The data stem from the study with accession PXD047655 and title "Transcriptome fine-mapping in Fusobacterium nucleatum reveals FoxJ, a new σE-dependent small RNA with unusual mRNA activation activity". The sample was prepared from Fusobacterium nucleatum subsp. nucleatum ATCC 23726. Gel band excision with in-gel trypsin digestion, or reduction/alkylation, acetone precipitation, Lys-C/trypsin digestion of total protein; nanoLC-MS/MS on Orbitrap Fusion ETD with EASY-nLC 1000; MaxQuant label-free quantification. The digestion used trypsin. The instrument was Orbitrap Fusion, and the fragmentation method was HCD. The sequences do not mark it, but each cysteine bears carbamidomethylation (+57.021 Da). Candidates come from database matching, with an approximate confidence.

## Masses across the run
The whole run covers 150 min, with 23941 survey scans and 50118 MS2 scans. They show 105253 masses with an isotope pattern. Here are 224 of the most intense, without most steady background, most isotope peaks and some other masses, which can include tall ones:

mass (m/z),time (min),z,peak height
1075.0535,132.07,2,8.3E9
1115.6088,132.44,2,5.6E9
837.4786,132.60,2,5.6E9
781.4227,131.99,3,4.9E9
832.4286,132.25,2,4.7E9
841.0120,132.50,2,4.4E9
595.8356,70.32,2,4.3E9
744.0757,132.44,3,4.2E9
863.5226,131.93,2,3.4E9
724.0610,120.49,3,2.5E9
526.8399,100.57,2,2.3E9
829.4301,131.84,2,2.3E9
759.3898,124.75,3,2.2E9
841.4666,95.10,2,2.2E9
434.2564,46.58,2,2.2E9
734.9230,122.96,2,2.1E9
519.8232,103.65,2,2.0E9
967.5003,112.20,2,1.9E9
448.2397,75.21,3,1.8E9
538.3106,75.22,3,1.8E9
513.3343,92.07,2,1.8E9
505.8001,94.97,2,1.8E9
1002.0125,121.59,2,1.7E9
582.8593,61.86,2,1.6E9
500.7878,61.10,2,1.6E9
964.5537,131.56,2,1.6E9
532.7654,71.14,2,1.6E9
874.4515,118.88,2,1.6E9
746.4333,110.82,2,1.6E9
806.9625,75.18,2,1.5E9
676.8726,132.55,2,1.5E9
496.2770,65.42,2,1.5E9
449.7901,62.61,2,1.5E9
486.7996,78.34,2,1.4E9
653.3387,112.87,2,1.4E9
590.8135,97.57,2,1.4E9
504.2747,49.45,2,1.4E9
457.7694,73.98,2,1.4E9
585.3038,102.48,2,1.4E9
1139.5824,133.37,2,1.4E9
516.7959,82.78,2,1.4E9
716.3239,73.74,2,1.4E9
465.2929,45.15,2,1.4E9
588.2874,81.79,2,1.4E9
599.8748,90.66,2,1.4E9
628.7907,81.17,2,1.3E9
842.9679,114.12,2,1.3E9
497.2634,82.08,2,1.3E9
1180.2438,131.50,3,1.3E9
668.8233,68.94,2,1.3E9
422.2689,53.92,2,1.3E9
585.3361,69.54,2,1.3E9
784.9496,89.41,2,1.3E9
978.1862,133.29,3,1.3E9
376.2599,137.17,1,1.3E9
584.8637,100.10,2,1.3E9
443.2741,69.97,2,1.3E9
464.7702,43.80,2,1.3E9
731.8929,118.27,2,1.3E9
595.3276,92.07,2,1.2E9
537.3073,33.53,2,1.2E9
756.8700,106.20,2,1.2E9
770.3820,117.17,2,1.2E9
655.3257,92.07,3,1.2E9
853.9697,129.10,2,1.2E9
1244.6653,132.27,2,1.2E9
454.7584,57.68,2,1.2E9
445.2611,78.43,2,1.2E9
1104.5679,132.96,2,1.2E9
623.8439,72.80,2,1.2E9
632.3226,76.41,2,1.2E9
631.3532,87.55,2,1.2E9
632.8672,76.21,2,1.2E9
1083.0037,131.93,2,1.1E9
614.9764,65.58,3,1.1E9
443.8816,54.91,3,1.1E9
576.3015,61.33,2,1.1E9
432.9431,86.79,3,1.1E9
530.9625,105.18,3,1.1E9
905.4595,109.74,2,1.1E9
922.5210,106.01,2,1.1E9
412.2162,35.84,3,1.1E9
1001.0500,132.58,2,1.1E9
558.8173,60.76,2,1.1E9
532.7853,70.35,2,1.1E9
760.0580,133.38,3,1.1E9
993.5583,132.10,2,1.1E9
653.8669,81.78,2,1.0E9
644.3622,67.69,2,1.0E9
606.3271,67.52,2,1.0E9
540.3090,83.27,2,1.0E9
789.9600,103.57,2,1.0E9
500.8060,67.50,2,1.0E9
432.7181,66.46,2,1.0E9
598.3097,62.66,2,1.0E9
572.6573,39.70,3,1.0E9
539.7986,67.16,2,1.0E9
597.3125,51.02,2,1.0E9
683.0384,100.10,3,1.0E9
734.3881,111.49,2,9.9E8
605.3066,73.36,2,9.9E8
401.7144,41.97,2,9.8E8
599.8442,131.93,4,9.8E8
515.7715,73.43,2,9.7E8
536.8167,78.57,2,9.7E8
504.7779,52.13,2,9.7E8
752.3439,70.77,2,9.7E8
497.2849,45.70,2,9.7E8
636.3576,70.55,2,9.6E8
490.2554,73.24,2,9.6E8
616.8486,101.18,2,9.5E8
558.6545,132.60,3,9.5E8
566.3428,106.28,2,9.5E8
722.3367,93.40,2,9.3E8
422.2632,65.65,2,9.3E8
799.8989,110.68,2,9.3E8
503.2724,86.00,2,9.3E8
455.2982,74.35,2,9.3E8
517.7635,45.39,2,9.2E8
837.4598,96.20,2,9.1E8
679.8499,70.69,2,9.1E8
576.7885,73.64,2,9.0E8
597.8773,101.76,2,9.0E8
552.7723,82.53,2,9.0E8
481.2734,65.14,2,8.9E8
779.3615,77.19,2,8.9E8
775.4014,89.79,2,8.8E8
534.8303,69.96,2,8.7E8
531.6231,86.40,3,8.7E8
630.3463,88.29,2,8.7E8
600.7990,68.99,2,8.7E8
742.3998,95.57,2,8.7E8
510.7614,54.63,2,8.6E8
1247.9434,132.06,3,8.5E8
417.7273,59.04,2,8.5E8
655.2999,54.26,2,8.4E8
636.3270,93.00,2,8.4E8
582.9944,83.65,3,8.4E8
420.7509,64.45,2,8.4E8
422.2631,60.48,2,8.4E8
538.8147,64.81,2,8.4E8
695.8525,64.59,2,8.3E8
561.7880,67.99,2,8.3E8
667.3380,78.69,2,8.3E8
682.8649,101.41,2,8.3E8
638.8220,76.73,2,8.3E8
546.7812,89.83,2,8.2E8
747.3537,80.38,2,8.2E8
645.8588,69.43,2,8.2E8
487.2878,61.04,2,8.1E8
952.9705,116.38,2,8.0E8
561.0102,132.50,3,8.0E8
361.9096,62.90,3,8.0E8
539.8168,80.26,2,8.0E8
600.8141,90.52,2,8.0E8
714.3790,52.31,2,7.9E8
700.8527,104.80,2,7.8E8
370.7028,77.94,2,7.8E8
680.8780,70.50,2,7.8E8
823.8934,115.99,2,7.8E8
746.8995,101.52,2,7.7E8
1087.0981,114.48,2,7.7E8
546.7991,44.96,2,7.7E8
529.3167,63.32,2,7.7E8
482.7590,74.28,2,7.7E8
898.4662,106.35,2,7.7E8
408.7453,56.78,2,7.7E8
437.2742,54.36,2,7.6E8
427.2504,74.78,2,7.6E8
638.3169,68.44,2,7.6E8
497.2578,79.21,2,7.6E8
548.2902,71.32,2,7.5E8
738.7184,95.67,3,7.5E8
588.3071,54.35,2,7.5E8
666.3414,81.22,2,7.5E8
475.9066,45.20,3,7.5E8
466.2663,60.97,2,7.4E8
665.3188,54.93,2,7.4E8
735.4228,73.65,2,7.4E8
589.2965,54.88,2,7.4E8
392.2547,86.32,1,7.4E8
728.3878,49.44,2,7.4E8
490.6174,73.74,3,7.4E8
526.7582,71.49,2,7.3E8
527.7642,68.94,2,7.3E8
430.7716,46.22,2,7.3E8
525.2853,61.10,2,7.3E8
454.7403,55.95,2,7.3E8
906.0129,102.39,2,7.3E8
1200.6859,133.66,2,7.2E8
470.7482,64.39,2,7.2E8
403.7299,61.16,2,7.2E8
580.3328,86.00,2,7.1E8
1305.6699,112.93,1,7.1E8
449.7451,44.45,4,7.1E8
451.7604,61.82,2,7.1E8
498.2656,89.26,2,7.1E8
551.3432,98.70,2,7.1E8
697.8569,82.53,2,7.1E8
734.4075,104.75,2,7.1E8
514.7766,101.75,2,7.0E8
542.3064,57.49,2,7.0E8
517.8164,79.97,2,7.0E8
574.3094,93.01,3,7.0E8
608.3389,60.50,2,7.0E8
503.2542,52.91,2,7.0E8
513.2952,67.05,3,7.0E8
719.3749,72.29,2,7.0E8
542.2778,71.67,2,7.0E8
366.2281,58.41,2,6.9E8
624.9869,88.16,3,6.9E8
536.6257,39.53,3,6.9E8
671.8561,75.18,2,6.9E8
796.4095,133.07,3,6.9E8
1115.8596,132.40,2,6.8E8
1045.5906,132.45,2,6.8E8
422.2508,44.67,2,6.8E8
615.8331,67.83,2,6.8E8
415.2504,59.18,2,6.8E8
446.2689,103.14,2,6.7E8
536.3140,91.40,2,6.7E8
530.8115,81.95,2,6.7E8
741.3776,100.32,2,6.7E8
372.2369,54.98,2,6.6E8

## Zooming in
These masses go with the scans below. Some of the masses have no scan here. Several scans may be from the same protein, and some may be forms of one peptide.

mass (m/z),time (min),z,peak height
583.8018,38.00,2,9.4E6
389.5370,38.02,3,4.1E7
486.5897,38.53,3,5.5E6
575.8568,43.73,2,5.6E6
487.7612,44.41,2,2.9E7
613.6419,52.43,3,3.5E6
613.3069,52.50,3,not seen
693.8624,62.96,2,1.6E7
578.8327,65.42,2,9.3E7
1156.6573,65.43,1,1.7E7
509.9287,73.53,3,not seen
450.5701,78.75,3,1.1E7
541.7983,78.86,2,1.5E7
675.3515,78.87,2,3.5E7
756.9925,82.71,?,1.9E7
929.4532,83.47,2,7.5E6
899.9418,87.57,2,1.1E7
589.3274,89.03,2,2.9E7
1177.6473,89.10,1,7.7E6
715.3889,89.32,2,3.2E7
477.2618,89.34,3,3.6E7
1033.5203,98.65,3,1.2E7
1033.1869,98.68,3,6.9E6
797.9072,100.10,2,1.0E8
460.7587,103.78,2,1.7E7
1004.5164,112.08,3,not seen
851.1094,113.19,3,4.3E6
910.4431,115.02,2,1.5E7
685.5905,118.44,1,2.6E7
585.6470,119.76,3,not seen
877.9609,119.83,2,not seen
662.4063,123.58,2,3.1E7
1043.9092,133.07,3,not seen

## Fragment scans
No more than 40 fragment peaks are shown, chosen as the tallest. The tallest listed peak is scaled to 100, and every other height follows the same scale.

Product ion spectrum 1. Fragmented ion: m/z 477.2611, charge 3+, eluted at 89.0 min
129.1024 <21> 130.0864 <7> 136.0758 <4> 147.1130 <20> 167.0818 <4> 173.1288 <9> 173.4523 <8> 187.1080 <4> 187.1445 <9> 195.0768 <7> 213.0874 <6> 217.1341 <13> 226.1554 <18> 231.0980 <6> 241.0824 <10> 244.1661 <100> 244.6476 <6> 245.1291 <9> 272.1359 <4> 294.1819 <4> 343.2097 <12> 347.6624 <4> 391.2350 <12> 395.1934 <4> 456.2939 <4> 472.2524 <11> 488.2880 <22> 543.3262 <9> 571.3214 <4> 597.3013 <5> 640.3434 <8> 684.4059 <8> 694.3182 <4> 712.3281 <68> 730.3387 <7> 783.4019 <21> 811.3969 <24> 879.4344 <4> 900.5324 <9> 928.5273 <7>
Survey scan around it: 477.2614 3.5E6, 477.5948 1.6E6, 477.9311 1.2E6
Potential peptides: {"EESIRDVIPFPK": "90%"}
Ion assignments: y2 at 244.1661; b6-H2O at 712.3281; b7-H2O at 811.3969; y4 at 488.2880; y1-H2O at 129.1024; y1 at 147.1130; y2-H2O at 226.1554; internal PF-CO at 217.1341; y3 at 391.2350; internal SIRD at 472.2524; b2-H2O at 241.0824; internal PF at 245.1291; b6 at 730.3387; y1-NH3 at 130.0864; y4++ at 244.6476; a2 at 231.0980; b5-H2O at 597.3013; internal RD at 272.1359

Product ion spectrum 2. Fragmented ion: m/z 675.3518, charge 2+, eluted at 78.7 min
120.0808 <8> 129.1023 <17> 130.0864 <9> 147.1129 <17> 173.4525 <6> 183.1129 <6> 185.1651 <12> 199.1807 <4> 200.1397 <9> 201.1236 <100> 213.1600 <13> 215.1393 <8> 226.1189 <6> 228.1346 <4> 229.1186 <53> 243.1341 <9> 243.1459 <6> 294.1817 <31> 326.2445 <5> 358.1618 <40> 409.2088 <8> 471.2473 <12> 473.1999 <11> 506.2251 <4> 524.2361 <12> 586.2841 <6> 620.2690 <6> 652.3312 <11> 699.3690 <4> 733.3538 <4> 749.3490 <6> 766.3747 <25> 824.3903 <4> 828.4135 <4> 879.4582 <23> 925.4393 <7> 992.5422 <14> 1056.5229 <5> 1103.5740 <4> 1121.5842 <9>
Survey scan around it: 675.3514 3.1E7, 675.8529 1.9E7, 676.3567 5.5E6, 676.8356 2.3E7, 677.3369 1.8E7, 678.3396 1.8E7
Potential peptides: {"DLELINKDDFK": "99%"}
Ion assignments: a2 at 201.1236; b2 at 229.1186; b3 at 358.1618; y2 at 294.1817; y6 at 766.3747; y7 at 879.4582; y1-H2O at 129.1023; y1 at 147.1129; y8 at 992.5422; b4 at 471.2473; y4 at 524.2361; y5 at 652.3312; internal NKDD at 473.1999; y9 at 1121.5842; y1-NH3 at 130.0864; internal IN-CO at 200.1397; internal LE at 243.1341; F immonium at 120.0808; internal LE-CO at 215.1393; y3 at 409.2088; y6-NH3 at 749.3490; internal NK at 243.1459; b9 at 1056.5229; internal IN at 228.1346; y4-H2O at 506.2251; y9-H2O at 1103.5740

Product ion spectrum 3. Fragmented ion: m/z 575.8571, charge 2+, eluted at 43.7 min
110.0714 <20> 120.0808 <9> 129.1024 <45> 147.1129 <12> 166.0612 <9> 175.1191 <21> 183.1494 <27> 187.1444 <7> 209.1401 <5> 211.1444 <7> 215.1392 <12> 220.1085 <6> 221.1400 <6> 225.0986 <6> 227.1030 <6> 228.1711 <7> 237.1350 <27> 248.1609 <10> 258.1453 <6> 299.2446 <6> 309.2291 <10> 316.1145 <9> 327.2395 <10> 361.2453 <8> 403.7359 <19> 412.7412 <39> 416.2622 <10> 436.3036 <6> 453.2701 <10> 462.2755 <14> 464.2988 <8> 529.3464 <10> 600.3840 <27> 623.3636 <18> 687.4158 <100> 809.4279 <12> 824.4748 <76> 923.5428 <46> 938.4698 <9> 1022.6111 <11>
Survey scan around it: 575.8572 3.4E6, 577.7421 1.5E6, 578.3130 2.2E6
Potential peptides: {"KVVHSALGALR": "99%"}
Ion assignments: y7 at 687.4158; y8 at 824.4748; y9 at 923.5428; y8++ at 412.7412; internal VH at 237.1350; y6 at 600.3840; y1 at 175.1191; H immonium at 110.0714; y8-H2O++ at 403.7359; y9++ at 462.2755; y10 at 1022.6111; b3 at 327.2395; b3-H2O at 309.2291; y5 at 529.3464; y4 at 416.2622; y9-H2O++ at 453.2701; b4 at 464.2988; b2-NH3 at 211.1444; b2 at 228.1711; a3 at 299.2446; internal HS at 225.0986; a4 at 436.3036; internal VH-CO at 209.1401

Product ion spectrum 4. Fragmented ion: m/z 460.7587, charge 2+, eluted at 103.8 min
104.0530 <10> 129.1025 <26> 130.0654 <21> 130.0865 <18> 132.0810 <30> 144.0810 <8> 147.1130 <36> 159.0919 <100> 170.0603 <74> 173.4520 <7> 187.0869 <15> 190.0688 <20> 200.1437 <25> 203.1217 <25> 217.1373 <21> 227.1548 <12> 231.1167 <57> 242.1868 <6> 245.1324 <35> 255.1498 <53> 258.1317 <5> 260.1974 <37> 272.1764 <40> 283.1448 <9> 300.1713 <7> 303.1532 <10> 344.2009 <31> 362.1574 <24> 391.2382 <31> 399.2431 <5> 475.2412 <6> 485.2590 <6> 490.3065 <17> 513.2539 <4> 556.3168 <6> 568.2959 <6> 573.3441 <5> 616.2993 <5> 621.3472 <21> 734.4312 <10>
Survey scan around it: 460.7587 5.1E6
Potential peptides: {"WLMVMLK": "99%"}
Ion assignments: W immonium at 159.0919; a2 at 272.1764; y2 at 260.1974; y1 at 147.1130; internal LMV at 344.2009; y3 at 391.2382; y1-H2O at 129.1025; internal MVM at 362.1574; y5 at 621.3472; y1-NH3 at 130.0865; y4 at 490.3065; M immonium at 104.0530; y6 at 734.4312; b2 at 300.1713; internal LMVM at 475.2412; y2-H2O at 242.1868

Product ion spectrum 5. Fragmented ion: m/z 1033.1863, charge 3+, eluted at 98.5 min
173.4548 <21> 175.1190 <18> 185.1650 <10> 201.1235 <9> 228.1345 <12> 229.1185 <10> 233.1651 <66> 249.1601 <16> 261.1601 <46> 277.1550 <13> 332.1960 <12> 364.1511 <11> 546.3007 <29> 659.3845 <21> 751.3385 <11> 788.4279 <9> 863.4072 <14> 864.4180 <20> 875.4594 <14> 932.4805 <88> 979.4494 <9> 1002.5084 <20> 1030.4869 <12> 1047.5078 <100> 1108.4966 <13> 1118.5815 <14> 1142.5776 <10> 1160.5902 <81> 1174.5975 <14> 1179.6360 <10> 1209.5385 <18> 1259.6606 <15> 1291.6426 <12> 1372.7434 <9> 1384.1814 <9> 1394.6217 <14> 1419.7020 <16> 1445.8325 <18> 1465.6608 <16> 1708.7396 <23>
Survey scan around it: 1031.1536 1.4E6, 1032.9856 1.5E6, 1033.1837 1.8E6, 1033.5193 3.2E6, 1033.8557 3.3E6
Potential peptides: {"FLAGQTEDIRTNTYDLVLN(deam)GSEIGGGSIR": "90%"}
Ion assignments: y11 at 1047.5078; y10 at 932.4805; y12 at 1160.5902; a2 at 233.1651; b2 at 261.1601; y6 at 546.3007; y7 at 659.3845; y1 at 175.1190; y13 at 1259.6606; y21++ at 1118.5815; y9 at 875.4594; b15++ at 863.4072; internal IGG at 228.1345; y11-NH3 at 1030.4869; b3 at 332.1960; y12-H2O at 1142.5776; internal DI at 229.1185; y14 at 1372.7434; y8 at 788.4279; internal SI at 201.1235

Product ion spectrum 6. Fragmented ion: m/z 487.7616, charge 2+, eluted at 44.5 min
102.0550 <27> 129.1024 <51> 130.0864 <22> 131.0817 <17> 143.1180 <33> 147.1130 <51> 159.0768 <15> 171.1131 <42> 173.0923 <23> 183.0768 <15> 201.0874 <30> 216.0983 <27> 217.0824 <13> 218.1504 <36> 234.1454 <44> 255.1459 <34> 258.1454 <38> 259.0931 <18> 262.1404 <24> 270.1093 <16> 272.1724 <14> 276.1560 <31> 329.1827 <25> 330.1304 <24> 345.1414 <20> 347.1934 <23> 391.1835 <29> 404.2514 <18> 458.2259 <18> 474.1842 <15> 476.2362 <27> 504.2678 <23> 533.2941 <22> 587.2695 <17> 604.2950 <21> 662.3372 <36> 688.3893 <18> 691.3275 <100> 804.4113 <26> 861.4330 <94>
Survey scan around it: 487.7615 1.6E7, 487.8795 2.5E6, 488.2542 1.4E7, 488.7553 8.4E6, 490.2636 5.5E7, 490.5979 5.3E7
Potential peptides: {"LGLSQEEAK": "99%"}
Ion assignments: y6 at 691.3275; y8 at 861.4330; y1 at 147.1130; y1-H2O at 129.1024; b2 at 171.1131; internal GLS at 258.1454; y2 at 218.1504; a2 at 143.1180; internal EA at 201.0874; E immonium at 102.0550; y4 at 476.2362; internal SQ at 216.0983; y7 at 804.4113; y3-H2O at 329.1827; internal EEA at 330.1304; internal EA-CO at 173.0923; y3 at 347.1934; y1-NH3 at 130.0864; y5 at 604.2950; internal SQE at 345.1414; internal EE at 259.0931; y4-H2O at 458.2259; y5-NH3 at 587.2695; internal EA-H2O at 183.0768; internal SQEE at 474.1842

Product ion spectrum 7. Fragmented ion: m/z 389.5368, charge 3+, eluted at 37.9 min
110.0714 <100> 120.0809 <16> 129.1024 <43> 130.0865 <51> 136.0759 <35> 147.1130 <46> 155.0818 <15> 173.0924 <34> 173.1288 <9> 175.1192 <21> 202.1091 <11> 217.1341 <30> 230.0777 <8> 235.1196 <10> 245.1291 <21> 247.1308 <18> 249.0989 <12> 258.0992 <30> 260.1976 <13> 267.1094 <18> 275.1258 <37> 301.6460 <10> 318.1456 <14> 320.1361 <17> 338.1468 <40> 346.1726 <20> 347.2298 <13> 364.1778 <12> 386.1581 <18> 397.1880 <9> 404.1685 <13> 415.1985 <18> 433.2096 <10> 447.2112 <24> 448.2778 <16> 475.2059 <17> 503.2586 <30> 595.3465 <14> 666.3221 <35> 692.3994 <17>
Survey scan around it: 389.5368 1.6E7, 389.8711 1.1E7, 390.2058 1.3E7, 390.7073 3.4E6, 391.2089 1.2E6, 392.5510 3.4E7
Potential peptides: {"AEHHPFTSIK": "99%"}
Ion assignments: H immonium at 110.0714; y1-NH3 at 130.0865; y1 at 147.1130; y1-H2O at 129.1024; b3 at 338.1468; internal HH at 275.1258; a2 at 173.0924; internal PF-CO at 217.1341; a4 at 447.2112; internal PF at 245.1291; internal EH at 267.1094; internal HH-CO at 247.1308; internal EHH-H2O at 386.1581; b3-H2O at 320.1361; y6 at 692.3994; b4 at 475.2059; y4 at 448.2778; F immonium at 120.0809; y5 at 595.3465; y2 at 260.1976; y3 at 347.2298; internal EHH at 404.1685; internal EH-H2O at 249.0989; internal PFTS at 433.2096; internal HP at 235.1196

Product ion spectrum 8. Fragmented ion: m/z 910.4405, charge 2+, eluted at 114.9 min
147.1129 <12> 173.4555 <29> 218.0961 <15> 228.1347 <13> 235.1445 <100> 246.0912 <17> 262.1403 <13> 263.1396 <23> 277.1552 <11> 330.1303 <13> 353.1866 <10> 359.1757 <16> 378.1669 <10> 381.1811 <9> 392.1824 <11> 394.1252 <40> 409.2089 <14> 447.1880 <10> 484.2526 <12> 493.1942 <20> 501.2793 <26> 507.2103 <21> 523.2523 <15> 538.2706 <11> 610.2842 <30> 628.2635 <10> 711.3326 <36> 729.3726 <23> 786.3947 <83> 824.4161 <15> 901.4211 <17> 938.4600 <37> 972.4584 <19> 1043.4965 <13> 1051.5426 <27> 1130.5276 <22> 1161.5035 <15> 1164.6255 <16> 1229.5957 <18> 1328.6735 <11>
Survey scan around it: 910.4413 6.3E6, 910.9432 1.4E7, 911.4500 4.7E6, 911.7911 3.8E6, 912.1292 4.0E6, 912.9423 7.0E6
Potential peptides: {"YVDDYLINLTSNFDK": "99%"}
Ion assignments: a2 at 235.1445; internal DDY at 394.1252; y8 at 938.4600; y6 at 711.3326; y5 at 610.2842; y9 at 1051.5426; b2 at 263.1396; internal DDYL at 507.2103; b4 at 493.1942; y10 at 1164.6255; y7 at 824.4161; y4 at 523.2523; y3 at 409.2089; internal IN at 228.1347; y2 at 262.1403; internal VDD at 330.1303; y1 at 147.1129; internal YL at 277.1552; y3-NH3 at 392.1824; b3 at 378.1669

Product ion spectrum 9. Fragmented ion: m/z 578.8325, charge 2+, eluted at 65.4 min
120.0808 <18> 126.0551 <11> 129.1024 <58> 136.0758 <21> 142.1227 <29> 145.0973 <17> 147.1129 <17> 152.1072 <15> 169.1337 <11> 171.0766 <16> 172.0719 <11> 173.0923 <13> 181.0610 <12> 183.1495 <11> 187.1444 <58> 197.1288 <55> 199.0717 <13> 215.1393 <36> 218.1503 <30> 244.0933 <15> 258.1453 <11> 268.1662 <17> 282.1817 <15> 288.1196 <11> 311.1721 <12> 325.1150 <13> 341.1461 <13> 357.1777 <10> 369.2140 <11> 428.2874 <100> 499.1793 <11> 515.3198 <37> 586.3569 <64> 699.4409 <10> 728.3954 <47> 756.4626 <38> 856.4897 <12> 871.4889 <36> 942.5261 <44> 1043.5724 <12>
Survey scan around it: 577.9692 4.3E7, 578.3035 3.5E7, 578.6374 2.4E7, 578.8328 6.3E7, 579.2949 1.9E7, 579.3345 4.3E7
Potential peptides: {"LTADGIASPIAK": "99%"}
Ion assignments: y4 at 428.2874; y6 at 586.3569; a2 at 187.1444; y1-H2O at 129.1024; b2-H2O at 197.1288; y10 at 942.5261; y8 at 756.4626; y5 at 515.3198; b2 at 215.1393; y9 at 871.4889; y2 at 218.1503; internal TA-CO at 145.0973; y1 at 147.1129; b3-H2O at 268.1662; internal PIA at 282.1817; internal ADG at 244.0933; internal TA at 173.0923; y11 at 1043.5724; internal IASP at 369.2140; internal TAD at 288.1196; y7 at 699.4409; internal ADGI at 357.1777

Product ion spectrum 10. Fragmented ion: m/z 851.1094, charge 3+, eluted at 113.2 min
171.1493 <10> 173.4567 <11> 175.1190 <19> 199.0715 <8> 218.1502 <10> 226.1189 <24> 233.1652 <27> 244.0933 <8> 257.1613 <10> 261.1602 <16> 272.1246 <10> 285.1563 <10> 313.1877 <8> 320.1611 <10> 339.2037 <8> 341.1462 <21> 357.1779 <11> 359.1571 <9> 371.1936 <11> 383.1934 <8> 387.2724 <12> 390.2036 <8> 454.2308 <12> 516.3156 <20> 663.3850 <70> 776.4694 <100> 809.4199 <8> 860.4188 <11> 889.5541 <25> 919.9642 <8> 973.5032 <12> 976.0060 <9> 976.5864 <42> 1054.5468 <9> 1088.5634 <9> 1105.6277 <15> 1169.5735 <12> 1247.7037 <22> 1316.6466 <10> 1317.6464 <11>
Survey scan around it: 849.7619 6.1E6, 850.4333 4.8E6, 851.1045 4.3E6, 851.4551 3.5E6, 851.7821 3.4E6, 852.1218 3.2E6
Potential peptides: {"IFNPQIQSMVFDRLGLSQEEAK via the M+1 peak": "60%", "another sequence or form": "40%"}
Ion assignments: a2 at 233.1652; b2 at 261.1602; y2 at 218.1502; y19++ at 1088.5634; y17++ at 976.0060

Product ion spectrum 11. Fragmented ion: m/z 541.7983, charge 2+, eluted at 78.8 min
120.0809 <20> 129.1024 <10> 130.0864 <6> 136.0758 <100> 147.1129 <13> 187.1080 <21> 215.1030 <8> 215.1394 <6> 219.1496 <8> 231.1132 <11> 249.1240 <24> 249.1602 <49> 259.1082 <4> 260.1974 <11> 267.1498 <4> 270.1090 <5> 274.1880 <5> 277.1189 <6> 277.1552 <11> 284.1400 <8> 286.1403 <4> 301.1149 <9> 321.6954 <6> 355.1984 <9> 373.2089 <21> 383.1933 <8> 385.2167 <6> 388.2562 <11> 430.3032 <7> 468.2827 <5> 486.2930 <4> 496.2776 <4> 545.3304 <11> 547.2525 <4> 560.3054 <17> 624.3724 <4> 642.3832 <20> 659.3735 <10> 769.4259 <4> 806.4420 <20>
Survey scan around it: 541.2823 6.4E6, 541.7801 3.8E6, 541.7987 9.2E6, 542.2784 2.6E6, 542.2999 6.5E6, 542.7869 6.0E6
Potential peptides: {"YIFVGDGAIK": "99%"}
Ion assignments: Y immonium at 136.0758; a2 at 249.1602; F immonium at 120.0809; y8 at 806.4420; y6 at 560.3054; y1 at 147.1129; y4 at 388.2562; b2 at 277.1552; y2 at 260.1974; y1-H2O at 129.1024; y7 at 659.3735; internal GDGA at 301.1149; y1-NH3 at 130.0864

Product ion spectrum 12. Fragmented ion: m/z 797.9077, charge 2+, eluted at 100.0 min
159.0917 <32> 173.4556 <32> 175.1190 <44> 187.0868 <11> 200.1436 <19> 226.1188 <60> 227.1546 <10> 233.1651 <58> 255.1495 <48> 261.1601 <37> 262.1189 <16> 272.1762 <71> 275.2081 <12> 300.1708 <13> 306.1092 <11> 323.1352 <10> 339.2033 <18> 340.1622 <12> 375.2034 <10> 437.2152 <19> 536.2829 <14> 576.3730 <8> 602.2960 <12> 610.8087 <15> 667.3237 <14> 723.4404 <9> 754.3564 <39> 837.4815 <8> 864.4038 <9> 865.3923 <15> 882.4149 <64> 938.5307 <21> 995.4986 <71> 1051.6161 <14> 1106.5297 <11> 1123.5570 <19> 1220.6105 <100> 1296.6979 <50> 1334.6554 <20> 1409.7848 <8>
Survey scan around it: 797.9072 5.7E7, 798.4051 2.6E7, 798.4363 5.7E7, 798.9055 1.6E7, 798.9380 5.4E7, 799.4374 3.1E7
Potential peptides: {"IFNPQIQSMVFDR": "99%"}
Ion assignments: y10 at 1220.6105; y8 at 995.4986; y7 at 882.4149; internal PQ at 226.1188; a2 at 233.1651; y1 at 175.1190; y6 at 754.3564; b2 at 261.1601; y11 at 1334.6554; y9 at 1123.5570; y3 at 437.2152; internal PQI at 339.2033; internal FN at 262.1189; y7-NH3 at 865.3923; y10++ at 610.8087; y4 at 536.2829; y5 at 667.3237; internal NPQ at 340.1622; y10-NH3++ at 602.2960; y9-NH3 at 1106.5297; b3 at 375.2034; y7-H2O at 864.4038
Likely also present: WLGGMLTNFSTIKK, 2+, precursor 798.44. Ions: y2 at 275.2081; b2 at 300.1708; y5 at 576.3730; y6 at 723.4404; y7 at 837.4815; y8 at 938.5307; y9 at 1051.6161; y12 at 1296.6979; y13 at 1409.7848

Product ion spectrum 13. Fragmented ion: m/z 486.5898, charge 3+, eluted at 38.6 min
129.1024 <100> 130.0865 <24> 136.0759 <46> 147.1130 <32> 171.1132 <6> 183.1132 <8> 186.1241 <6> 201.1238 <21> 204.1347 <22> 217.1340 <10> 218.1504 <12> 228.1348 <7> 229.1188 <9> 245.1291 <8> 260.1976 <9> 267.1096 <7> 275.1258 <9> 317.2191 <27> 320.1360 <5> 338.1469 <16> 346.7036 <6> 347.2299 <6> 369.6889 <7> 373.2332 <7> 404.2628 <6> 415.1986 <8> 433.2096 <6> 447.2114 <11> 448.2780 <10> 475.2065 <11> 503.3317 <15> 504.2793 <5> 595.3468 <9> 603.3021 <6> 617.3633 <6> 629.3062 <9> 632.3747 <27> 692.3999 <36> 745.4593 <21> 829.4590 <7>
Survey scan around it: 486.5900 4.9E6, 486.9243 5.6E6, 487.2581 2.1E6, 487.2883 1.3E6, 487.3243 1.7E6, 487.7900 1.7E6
Relative to scan 7, the neutral mass is about 291.16 Da heavier. The peaks in common include scan 7's y1, y2, y3, y4, y5 and y6. Moved by the same mass: that scan's b3 to 629.3062 (b5 here).
Potential peptides: {"YKAEHHPFTSIK": "99%"}
Ion assignments: y1-H2O at 129.1024; Y immonium at 136.0759; y6 at 692.3999; y1 at 147.1130; y1-NH3 at 130.0865; internal AEH at 338.1469; internal AEHH at 475.2065; y4 at 448.2780; y5 at 595.3468; b5 at 629.3062; y2 at 260.1976; y7 at 829.4590; internal PFTS at 433.2096; y6++ at 346.7036; y3 at 347.2299; internal AEH-H2O at 320.1360
Likely also present: EVIEVTRK, 2+, precursor 487.29. Ions: b2 at 229.1188; y3 at 404.2628; y4 at 503.3317; y5 at 632.3747; y6 at 745.4593

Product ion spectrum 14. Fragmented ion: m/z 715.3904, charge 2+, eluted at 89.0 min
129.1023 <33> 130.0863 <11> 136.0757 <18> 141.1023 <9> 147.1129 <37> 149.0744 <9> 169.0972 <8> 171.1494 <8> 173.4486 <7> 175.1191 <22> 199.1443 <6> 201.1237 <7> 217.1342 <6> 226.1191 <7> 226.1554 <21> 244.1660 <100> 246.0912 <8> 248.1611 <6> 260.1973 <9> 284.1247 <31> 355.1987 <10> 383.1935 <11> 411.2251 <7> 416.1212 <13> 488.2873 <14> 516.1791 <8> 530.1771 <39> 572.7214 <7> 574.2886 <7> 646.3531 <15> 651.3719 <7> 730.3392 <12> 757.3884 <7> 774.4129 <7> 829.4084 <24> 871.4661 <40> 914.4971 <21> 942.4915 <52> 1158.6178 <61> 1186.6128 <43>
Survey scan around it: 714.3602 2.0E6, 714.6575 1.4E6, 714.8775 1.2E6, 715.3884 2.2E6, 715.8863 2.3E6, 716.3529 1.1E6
The same neutral mass as scan 1, at another charge and at about the same time. The peaks in common include scan 1's b6, y1, y2 and y4.
Potential peptides: {"EESIRDVIPFPK": "90%"}
Ion assignments: y2 at 244.1660; a10 at 1158.6178; b8 at 942.4915; b10 at 1186.6128; y1 at 147.1129; y1-H2O at 129.1023; b7 at 829.4084; a8 at 914.4971; y2-H2O at 226.1554; y4 at 488.2873; b6 at 730.3392; y1-NH3 at 130.0863

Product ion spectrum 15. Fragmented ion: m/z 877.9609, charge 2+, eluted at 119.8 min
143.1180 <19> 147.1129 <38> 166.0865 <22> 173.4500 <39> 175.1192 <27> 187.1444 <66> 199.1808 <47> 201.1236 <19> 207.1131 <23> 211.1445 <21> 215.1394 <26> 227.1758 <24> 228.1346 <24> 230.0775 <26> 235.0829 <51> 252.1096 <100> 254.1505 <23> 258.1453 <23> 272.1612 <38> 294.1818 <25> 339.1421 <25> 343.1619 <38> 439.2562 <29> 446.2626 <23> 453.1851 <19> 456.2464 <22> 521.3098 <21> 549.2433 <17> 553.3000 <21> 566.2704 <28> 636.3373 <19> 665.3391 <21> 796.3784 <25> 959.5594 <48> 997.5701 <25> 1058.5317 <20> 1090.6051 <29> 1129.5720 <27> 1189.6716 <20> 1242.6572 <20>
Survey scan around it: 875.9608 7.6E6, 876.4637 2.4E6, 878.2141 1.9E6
Potential peptides: {"NHSNIVMPIIDNLFK": "90%"}
Ion assignments: b2 at 252.1096; b2-NH3 at 235.0829; y8 at 959.5594; internal II-CO at 199.1808; y1 at 147.1129; internal IDN at 343.1619; y9 at 1090.6051; internal PIID at 439.2562; b5 at 566.2704; internal DN at 230.0775; y2 at 294.1818; b3 at 339.1421; b7 at 796.3784; internal NI at 228.1346; internal II at 227.1758; internal IIDN at 456.2464; internal PI at 211.1445; internal PIIDN at 553.3000; y4 at 521.3098; b6 at 665.3391; y10 at 1189.6716; b4 at 453.1851; y5 at 636.3373; b5-NH3 at 549.2433

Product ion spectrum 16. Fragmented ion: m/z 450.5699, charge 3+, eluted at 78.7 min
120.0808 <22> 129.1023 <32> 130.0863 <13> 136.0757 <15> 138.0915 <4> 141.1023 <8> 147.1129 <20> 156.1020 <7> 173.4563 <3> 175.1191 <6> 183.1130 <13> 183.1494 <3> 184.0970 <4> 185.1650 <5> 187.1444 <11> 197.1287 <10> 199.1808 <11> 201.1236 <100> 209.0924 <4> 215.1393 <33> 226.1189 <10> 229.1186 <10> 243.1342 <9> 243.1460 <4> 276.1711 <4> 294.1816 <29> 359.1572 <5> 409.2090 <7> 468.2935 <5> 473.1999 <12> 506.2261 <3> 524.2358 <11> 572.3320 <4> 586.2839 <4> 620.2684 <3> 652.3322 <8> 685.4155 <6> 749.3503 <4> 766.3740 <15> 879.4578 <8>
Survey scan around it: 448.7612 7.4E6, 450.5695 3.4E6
The same neutral mass as scan 2, at another charge and at about the same time. Shared peaks include that scan's b2, y1, y2, y3, y4, y5, y6 and y7.
Potential peptides: {"DLELINKDDFK": "99%"}
Ion assignments: a2 at 201.1236; internal LE-CO at 215.1393; y1-H2O at 129.1023; y2 at 294.1816; F immonium at 120.0808; y1 at 147.1129; y6 at 766.3740; y1-NH3 at 130.0863; internal NKDD at 473.1999; y4 at 524.2358; b2 at 229.1186; internal LE at 243.1342; y7 at 879.4578; y5 at 652.3322; y3 at 409.2090; internal KDD at 359.1572; internal NK at 243.1460; y6-NH3 at 749.3503; y2-H2O at 276.1711; y4-H2O at 506.2261

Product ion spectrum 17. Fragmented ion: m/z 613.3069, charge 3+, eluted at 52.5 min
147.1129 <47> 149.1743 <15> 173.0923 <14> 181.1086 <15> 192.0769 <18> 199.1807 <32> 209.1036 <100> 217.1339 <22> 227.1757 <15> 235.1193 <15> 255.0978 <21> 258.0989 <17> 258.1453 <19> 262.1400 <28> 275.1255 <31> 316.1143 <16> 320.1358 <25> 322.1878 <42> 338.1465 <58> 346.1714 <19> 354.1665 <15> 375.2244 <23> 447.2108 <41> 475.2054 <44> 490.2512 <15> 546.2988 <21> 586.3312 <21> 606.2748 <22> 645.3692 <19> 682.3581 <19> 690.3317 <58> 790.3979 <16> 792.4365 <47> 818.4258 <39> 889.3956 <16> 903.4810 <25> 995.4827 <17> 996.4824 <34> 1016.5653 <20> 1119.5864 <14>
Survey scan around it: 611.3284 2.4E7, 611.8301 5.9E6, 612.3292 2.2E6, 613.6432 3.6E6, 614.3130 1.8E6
Against scan 7, this peptide measures about 671.31 Da heavier. Recurring here: scan 7's b3, b4 and y1. Moved by the same mass: scan 7's y4 to 1119.5864 (y10 here).
Potential peptides: {"AEHHPFTSIKAEDLDK": "98%"}
Ion assignments: b3 at 338.1465; y6 at 690.3317; y1 at 147.1129; b4 at 475.2054; a4 at 447.2108; y7 at 818.4258; y2 at 262.1400; b3-H2O at 320.1358; y3 at 375.2244; y12++ at 682.3581; internal AED at 316.1143; b8-H2O at 889.3956; y4 at 490.2512; y10 at 1119.5864; a2 at 173.0923

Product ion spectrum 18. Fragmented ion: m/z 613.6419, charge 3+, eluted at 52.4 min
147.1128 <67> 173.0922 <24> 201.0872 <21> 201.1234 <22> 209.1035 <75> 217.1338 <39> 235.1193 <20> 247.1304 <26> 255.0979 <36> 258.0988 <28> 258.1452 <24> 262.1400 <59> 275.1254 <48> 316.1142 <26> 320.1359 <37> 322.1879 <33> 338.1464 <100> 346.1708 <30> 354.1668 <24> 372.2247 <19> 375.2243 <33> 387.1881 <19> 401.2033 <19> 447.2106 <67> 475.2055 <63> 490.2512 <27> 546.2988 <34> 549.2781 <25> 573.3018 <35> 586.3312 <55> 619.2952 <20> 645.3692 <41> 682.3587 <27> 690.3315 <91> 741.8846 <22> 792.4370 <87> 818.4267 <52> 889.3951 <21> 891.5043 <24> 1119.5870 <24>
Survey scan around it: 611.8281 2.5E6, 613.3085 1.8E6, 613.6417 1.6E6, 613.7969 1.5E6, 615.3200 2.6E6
Potential peptides: {"AEHHPFTSIKAEDLDK via the M+1 peak": "99%"}
Ion assignments: b3 at 338.1464; y6 at 690.3315; y1 at 147.1128; a4 at 447.2106; b4 at 475.2055; y2 at 262.1400; y7 at 818.4267; internal HH at 275.1254; b3-H2O at 320.1359; y3 at 375.2243; y12++ at 682.3587; y4 at 490.2512; internal HH-CO at 247.1304; internal AED at 316.1142; a2 at 173.0922; y10 at 1119.5870; y13-H2O++ at 741.8846; internal SI at 201.1234; b2 at 201.0872; b8-H2O at 889.3951; y5 at 619.2952; internal HP at 235.1193; y7-NH3++ at 401.2033

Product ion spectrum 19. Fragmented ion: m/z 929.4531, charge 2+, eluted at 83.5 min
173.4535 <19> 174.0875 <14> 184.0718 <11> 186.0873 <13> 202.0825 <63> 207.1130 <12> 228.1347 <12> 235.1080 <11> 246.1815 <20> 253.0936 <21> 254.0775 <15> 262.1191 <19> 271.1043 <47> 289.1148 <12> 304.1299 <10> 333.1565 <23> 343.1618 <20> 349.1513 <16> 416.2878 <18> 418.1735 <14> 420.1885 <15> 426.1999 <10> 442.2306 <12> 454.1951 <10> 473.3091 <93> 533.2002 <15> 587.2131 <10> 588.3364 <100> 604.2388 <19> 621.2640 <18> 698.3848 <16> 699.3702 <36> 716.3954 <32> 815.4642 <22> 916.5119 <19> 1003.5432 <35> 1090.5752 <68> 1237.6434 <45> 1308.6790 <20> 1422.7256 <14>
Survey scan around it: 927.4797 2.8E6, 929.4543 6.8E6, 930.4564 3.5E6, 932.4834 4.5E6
Potential peptides: {"NSSFNAFSSTVQN(deam)GGLVK": "99%"}
Ion assignments: y6 at 588.3364; y5 at 473.3091; y11 at 1090.5752; b2 at 202.0825; b3-H2O at 271.1043; y12 at 1237.6434; y7-NH3 at 699.3702; y10 at 1003.5432; y7 at 716.3954; internal FNA at 333.1565; y8 at 815.4642; internal VQN(deam) at 343.1618; y13 at 1308.6790; y2 at 246.1815; y9 at 916.5119; b6-NH3 at 604.2388; internal FN at 262.1191; b6 at 621.2640; y4 at 416.2878; internal SFN at 349.1513; b5-NH3 at 533.2002; internal SFNA at 420.1885; b4-H2O at 418.1735; y14 at 1422.7256; a2 at 174.0875; internal NA at 186.0873; b3 at 289.1148; internal VQ at 228.1347; internal SF-CO at 207.1130; b2-H2O at 184.0718; internal SF at 235.1080

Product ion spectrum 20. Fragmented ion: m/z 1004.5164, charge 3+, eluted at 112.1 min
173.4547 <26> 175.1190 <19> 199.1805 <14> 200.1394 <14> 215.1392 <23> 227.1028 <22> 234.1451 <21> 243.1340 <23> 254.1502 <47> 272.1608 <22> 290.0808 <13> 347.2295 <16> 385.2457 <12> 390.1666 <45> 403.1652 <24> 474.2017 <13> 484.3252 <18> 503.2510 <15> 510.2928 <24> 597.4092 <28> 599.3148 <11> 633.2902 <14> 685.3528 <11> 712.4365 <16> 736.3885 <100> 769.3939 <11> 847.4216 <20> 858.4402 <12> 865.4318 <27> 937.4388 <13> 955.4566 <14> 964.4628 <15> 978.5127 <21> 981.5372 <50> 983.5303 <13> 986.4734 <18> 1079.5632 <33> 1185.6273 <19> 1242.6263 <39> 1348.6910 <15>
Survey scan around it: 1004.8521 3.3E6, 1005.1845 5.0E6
Potential peptides: {"ASILCELAINKEEANIYTLEPEYISK": "45%", "ASILCELALNKEEANIYTLEPEYISK": "45%"}
I/L variants: identical fragment masses.
Ion assignments, assuming the first: y6 at 736.3885; b3-H2O at 254.1502; internal PEY at 390.1666; y10 at 1242.6263; y9 at 1079.5632; y7 at 865.4318; internal LCE at 403.1652; y4 at 510.2928; internal TL at 215.1392; internal EL at 243.1340; b3 at 272.1608; internal EP at 227.1028; y2 at 234.1451; y8 at 978.5127; y7-H2O at 847.4216; y3 at 347.2295; internal PEYI at 503.2510; internal CELA at 474.2017; internal CE at 290.0808; b8 at 858.4402; b4 at 385.2457; b7-H2O at 769.3939

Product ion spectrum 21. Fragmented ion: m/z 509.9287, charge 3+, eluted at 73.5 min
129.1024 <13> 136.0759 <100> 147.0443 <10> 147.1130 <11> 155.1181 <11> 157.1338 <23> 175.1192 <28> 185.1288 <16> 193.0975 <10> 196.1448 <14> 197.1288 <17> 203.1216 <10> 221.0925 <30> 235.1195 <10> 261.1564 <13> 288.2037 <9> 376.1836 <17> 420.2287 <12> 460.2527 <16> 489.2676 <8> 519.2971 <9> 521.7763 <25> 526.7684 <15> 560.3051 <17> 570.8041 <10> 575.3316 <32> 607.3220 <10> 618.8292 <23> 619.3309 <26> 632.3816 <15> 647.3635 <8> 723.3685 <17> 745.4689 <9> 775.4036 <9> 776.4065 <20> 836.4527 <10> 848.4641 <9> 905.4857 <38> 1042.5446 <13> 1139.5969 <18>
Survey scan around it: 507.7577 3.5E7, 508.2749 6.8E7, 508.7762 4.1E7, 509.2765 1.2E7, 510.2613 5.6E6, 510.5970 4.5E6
Potential peptides: {"YGAPPHGGLAFGIDR": "99%"}
Ion assignments: Y immonium at 136.0759; y9 at 905.4857; b2 at 221.0925; y1 at 175.1192; y12++ 13C at 619.3309; y10++ at 521.7763; y12++ at 618.8292; internal LA-CO at 157.1338; y11 at 1139.5969; y4 at 460.2527; internal LA at 185.1288; y10 at 1042.5446; y5 at 607.3220; a2 at 193.0975; internal PH at 235.1195; y8 at 848.4641

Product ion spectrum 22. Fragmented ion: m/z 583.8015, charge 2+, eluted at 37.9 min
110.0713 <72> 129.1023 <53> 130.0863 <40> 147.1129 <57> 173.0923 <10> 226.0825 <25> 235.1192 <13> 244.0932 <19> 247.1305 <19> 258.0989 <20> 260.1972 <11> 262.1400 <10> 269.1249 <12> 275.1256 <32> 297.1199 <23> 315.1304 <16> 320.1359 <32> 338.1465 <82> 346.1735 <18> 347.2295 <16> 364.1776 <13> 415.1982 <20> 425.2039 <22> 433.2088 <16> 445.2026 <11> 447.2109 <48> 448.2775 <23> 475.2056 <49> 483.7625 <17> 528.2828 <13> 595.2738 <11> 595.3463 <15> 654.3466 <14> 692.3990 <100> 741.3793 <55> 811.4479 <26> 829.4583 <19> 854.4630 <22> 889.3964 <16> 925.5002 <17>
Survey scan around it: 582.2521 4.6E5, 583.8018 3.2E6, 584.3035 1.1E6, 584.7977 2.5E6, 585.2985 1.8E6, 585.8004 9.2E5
Same neutral mass as scan 7, at another charge and at about the same time. The peaks in common include that scan's b3, b4, y1, y2, y3, y4, y5 and y6.
Potential peptides: {"AEHHPFTSIK": "99%"}
Ion assignments: y6 at 692.3990; b3 at 338.1465; H immonium at 110.0713; y1 at 147.1129; y1-H2O at 129.1023; b4 at 475.2056; a4 at 447.2109; y1-NH3 at 130.0863; internal HH at 275.1256; b3-H2O at 320.1359; y7-H2O at 811.4479; y4 at 448.2775; internal HH-CO at 247.1305; y7 at 829.4583; y8++ at 483.7625; y3 at 347.2295; b8-H2O at 889.3964; internal PFTS at 433.2088; y5 at 595.3463; internal HP at 235.1192; y2 at 260.1972; b8-H2O++ at 445.2026; a2 at 173.0923
Likely also present: ENALSTKYDK, 2+, precursor 584.80. Ions: b2 at 244.0932; y2 at 262.1400; b3 at 315.1304; y3 at 425.2039; y5 at 654.3466; y6 at 741.3793; y7 at 854.4630; y8 at 925.5002

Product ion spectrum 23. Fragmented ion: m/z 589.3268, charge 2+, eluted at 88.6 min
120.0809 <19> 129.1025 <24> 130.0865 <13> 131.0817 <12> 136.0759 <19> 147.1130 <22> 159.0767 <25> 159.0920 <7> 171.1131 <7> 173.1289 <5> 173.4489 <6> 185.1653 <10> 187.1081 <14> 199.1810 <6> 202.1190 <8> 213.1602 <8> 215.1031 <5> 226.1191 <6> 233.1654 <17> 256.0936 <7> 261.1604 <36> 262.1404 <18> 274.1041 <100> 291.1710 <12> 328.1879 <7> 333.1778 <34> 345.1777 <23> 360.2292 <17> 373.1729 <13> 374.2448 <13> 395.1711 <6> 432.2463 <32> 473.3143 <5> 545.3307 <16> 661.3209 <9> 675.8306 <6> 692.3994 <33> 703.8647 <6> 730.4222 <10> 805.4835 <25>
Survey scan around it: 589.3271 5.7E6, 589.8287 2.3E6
Potential peptides: {"TGDVIFIVADK": "99%"}
Ion assignments: b3 at 274.1041; internal IF at 261.1604; y3 at 333.1778; y6 at 692.3994; y4 at 432.2463; b2 at 159.0767; y7 at 805.4835; y1-H2O at 129.1025; a4 at 345.1777; y1 at 147.1130; F immonium at 120.0809; y2 at 262.1404; internal IF-CO at 233.1654; internal VIF at 360.2292; y5 at 545.3307; internal DV-CO at 187.1081; b4 at 373.1729; internal IFI at 374.2448; y1-NH3 at 130.0865; a2 at 131.0817; internal VI-CO at 185.1653; internal VI at 213.1602; internal DVI at 328.1879; b3-H2O at 256.0936; internal VA at 171.1131; internal VIFI at 473.3143; internal DV at 215.1031

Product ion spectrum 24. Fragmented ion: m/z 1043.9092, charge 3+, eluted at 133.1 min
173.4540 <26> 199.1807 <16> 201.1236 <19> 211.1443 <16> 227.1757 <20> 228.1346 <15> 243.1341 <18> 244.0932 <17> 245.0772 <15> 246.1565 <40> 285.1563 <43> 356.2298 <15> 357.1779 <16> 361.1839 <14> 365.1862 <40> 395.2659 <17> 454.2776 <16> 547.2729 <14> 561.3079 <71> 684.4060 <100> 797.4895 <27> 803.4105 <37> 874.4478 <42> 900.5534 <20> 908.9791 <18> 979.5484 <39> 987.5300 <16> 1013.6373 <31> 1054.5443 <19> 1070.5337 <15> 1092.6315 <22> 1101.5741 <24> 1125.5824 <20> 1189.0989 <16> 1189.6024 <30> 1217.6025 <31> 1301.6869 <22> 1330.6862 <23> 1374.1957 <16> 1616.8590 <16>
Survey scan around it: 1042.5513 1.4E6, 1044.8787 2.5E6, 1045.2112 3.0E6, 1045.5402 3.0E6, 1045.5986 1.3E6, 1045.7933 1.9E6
Potential peptides: {"PLIAINELDILEAIASGNENEIIPLIDAR": "90%"}
Ion assignments: y6 at 684.4060; y2 at 246.1565; b9 at 979.5484; y7 at 797.4895; b10 at 1092.6315; b4 at 395.2659; b2 at 211.1443; internal INE at 357.1779; y3 at 361.1839

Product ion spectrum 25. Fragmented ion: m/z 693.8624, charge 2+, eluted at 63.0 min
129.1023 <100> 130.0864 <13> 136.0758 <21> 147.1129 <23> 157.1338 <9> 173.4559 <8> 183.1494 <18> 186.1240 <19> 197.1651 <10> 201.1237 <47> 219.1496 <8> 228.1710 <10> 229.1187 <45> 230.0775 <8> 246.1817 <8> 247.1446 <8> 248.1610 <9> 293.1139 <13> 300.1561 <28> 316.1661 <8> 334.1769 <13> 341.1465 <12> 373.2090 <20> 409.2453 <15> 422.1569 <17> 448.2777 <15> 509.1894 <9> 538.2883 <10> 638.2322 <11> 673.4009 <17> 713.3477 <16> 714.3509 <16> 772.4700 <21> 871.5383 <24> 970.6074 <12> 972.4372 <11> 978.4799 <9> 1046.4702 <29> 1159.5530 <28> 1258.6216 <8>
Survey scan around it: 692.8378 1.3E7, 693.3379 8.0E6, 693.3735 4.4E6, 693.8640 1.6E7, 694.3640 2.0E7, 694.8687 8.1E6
Potential peptides: {"KVISEYEEYVK": "99%"}
Ion assignments: y1-H2O at 129.1023; y8 at 1046.4702; y9 at 1159.5530; y1 at 147.1129; Y immonium at 136.0758; internal EYE at 422.1569; y3 at 409.2453; y1-NH3 at 130.0864; b2 at 228.1710; y4 at 538.2883; b8 at 978.4799; internal SEYE at 509.1894; y10 at 1258.6216; y2 at 246.1817
Likely also present: DNGEVVVGEIAKR, 2+, precursor 693.37. Ions: b2 at 230.0775; y6 at 673.4009; b7 at 713.3477; y7 at 772.4700; y8 at 871.5383; y9 at 970.6074

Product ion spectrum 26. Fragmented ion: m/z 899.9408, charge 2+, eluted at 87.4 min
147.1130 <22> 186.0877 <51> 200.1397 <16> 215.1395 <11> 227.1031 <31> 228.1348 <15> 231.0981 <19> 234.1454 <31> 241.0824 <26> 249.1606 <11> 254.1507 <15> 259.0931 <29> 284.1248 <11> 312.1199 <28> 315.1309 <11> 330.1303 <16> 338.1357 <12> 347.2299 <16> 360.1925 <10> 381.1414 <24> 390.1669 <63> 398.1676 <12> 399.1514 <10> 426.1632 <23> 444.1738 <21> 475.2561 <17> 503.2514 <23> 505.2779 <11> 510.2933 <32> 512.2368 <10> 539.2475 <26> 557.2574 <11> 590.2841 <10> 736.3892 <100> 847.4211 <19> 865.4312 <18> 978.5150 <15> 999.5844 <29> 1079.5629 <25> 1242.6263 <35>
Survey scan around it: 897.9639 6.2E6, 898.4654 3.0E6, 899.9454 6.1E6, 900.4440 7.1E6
Potential peptides: {"EEANIYTLEPEYISK": "99%"}
Ion assignments: y6 at 736.3892; internal PEY at 390.1669; internal AN at 186.0877; y10 at 1242.6263; y4 at 510.2933; internal EP at 227.1031; y2 at 234.1454; b2 at 259.0931; b3-H2O at 312.1199; b2-H2O at 241.0824; b5-H2O at 539.2475; y9 at 1079.5629; b4-H2O at 426.1632; internal PEYI at 503.2514; y1 at 147.1130; b4 at 444.1738; a2 at 231.0981; y7-H2O at 847.4211; y7 at 865.4312; internal NI-CO at 200.1397; y3 at 347.2299; b3 at 330.1303; internal NI at 228.1348; y8 at 978.5150; internal TL at 215.1395; b5 at 557.2574; internal EAN at 315.1309; internal PEYIS at 590.2841

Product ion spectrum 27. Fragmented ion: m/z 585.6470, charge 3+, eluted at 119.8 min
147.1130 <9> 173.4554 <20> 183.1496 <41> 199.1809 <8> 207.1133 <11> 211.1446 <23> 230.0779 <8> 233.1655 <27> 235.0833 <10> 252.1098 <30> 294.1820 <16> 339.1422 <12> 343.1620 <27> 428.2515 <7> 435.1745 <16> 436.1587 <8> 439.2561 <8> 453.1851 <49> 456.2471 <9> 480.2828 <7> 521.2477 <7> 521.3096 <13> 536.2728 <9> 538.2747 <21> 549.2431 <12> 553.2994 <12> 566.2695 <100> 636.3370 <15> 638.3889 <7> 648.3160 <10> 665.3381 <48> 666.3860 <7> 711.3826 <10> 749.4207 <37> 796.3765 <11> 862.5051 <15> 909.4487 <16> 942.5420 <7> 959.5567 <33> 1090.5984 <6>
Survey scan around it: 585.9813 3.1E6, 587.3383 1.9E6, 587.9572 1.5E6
Same neutral mass as scan 15, in a different charge state and at about the same time. The peaks in common include that scan's b6, b7, y1, y2, y4, y5, y8 and y9.
Potential peptides: {"NHSNIVMPIIDNLFK": "99%"}
Ion assignments: b5 at 566.2695; b4 at 453.1851; b6 at 665.3381; internal PI-CO at 183.1496; y6 at 749.4207; y8 at 959.5567; b2 at 252.1098; internal IDN at 343.1620; internal PI at 211.1446; a5 at 538.2747; y2 at 294.1820; b4-H2O at 435.1745; y5 at 636.3370; y7 at 862.5051; y4 at 521.3096; b3 at 339.1422; b5-NH3 at 549.2431; internal PIIDN at 553.2994; b7 at 796.3765; b2-NH3 at 235.0833; b6-NH3 at 648.3160; internal IIDN at 456.2471; y1 at 147.1130; internal DN at 230.0779; internal PIID at 439.2561; b4-NH3 at 436.1587; internal PIIDNL at 666.3860; y8++ at 480.2828; y9 at 1090.5984

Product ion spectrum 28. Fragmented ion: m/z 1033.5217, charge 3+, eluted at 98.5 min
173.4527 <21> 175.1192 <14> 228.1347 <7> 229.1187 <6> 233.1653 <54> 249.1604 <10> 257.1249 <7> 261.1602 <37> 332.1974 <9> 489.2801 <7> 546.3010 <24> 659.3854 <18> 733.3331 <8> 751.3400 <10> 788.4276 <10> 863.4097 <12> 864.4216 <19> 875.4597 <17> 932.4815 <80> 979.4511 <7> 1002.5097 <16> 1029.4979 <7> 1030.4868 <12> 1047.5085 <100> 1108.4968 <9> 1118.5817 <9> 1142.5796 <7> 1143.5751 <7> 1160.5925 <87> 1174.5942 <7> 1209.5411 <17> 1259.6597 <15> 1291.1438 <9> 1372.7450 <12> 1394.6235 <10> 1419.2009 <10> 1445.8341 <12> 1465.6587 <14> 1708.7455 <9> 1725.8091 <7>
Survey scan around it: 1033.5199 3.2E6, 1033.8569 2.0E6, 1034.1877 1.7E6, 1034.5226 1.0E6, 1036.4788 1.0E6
Potential peptides: {"FLAGQTEDIRTNTYDLVLN(deam)GSEIGGGSIR via the M+1 peak": "90%"}
Ion assignments: y11 at 1047.5085; y12 at 1160.5925; y10 at 932.4815; a2 at 233.1653; b2 at 261.1602; y6 at 546.3010; y7 at 659.3854; y9 at 875.4597; y13 at 1259.6597; y1 at 175.1192; y11-NH3 at 1030.4868; b15++ at 863.4097; y14 at 1372.7450; y8 at 788.4276; y27++ at 1419.2009; y21++ at 1118.5817; y24++ at 1291.1438; b3 at 332.1974; b15 at 1725.8091; y12-NH3 at 1143.5751; y11-H2O at 1029.4979; y12-H2O at 1142.5796; y5 at 489.2801; internal AGQ at 257.1249; internal IGG at 228.1347; internal DI at 229.1187

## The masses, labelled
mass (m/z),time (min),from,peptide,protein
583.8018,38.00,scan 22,AEHHPFTSIK,aspS
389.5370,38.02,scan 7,AEHHPFTSIK,aspS
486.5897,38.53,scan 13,YKAEHHPFTSIK,aspS
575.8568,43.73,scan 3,KVVHSALGALR,aspS
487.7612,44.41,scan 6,LGLSQEEAK,aspS
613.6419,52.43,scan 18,AEHHPFTSIKAEDLDK via the M+1 peak,aspS
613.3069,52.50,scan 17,AEHHPFTSIKAEDLDK,aspS
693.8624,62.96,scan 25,KVISEYEEYVK,aspS
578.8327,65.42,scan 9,LTADGIASPIAK,aspS
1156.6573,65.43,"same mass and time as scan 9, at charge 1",LTADGIASPIAK,aspS
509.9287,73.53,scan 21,YGAPPHGGLAFGIDR,aspS
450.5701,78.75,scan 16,DLELINKDDFK,aspS
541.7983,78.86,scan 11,YIFVGDGAIK,yeaZ
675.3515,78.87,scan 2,DLELINKDDFK,aspS
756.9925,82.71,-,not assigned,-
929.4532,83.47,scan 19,NSSFNAFSSTVQN(deam)GGLVK,aspS
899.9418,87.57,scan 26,EEANIYTLEPEYISK,yeaZ
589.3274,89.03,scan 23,TGDVIFIVADK,aspS
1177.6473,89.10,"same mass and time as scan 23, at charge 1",TGDVIFIVADK,aspS
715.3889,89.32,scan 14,EESIRDVIPFPK,aspS
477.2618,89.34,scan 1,EESIRDVIPFPK,aspS
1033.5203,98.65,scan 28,FLAGQTEDIRTNTYDLVLN(deam)GSEIGGGSIR via the M+1 peak,aspS
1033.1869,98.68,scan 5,FLAGQTEDIRTNTYDLVLN(deam)GSEIGGGSIR,aspS
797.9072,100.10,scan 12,IFNPQIQSMVFDR,aspS
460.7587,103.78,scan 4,WLMVMLK,aspS
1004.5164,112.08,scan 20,ASILCELAINKEEANIYTLEPEYISK (I or L uncertain),yeaZ
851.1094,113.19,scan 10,IFNPQIQSMVFDRLGLSQEEAK via the M+1 peak (uncertain),"aspS, if the peptide is right"
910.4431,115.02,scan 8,YVDDYLINLTSNFDK,yeaZ
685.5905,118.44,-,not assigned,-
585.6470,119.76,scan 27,NHSNIVMPIIDNLFK,yeaZ
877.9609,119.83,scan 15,NHSNIVMPIIDNLFK,yeaZ
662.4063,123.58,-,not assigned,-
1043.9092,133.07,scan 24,PLIAINELDILEAIASGNENEIIPLIDAR,yeaZ

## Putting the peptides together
- Scans 1, 2, 3, 4, 5, 6, 7, 9, 12, 13, 14, 16, 17, 18, 19, 21, 22, 23, 25 and 28: 15 peptides of Aspartate--tRNA ligase (aspS, Q8RGJ4). These scans cover residues 308-325, 339-349, 362-373, 391-401, 403-413, 419-429, 448-516 and 528-561 of its 592 residues. Scan 10 may belong here too.
- Scans 8, 11, 15, 20, 24, 26 and 27: 6 peptides of Universal bacterial protein YeaZ (yeaZ, D5REG8). These scans cover residues 35-49, 90-118, 130-144, 148-157 and 182-207 of its 214 residues.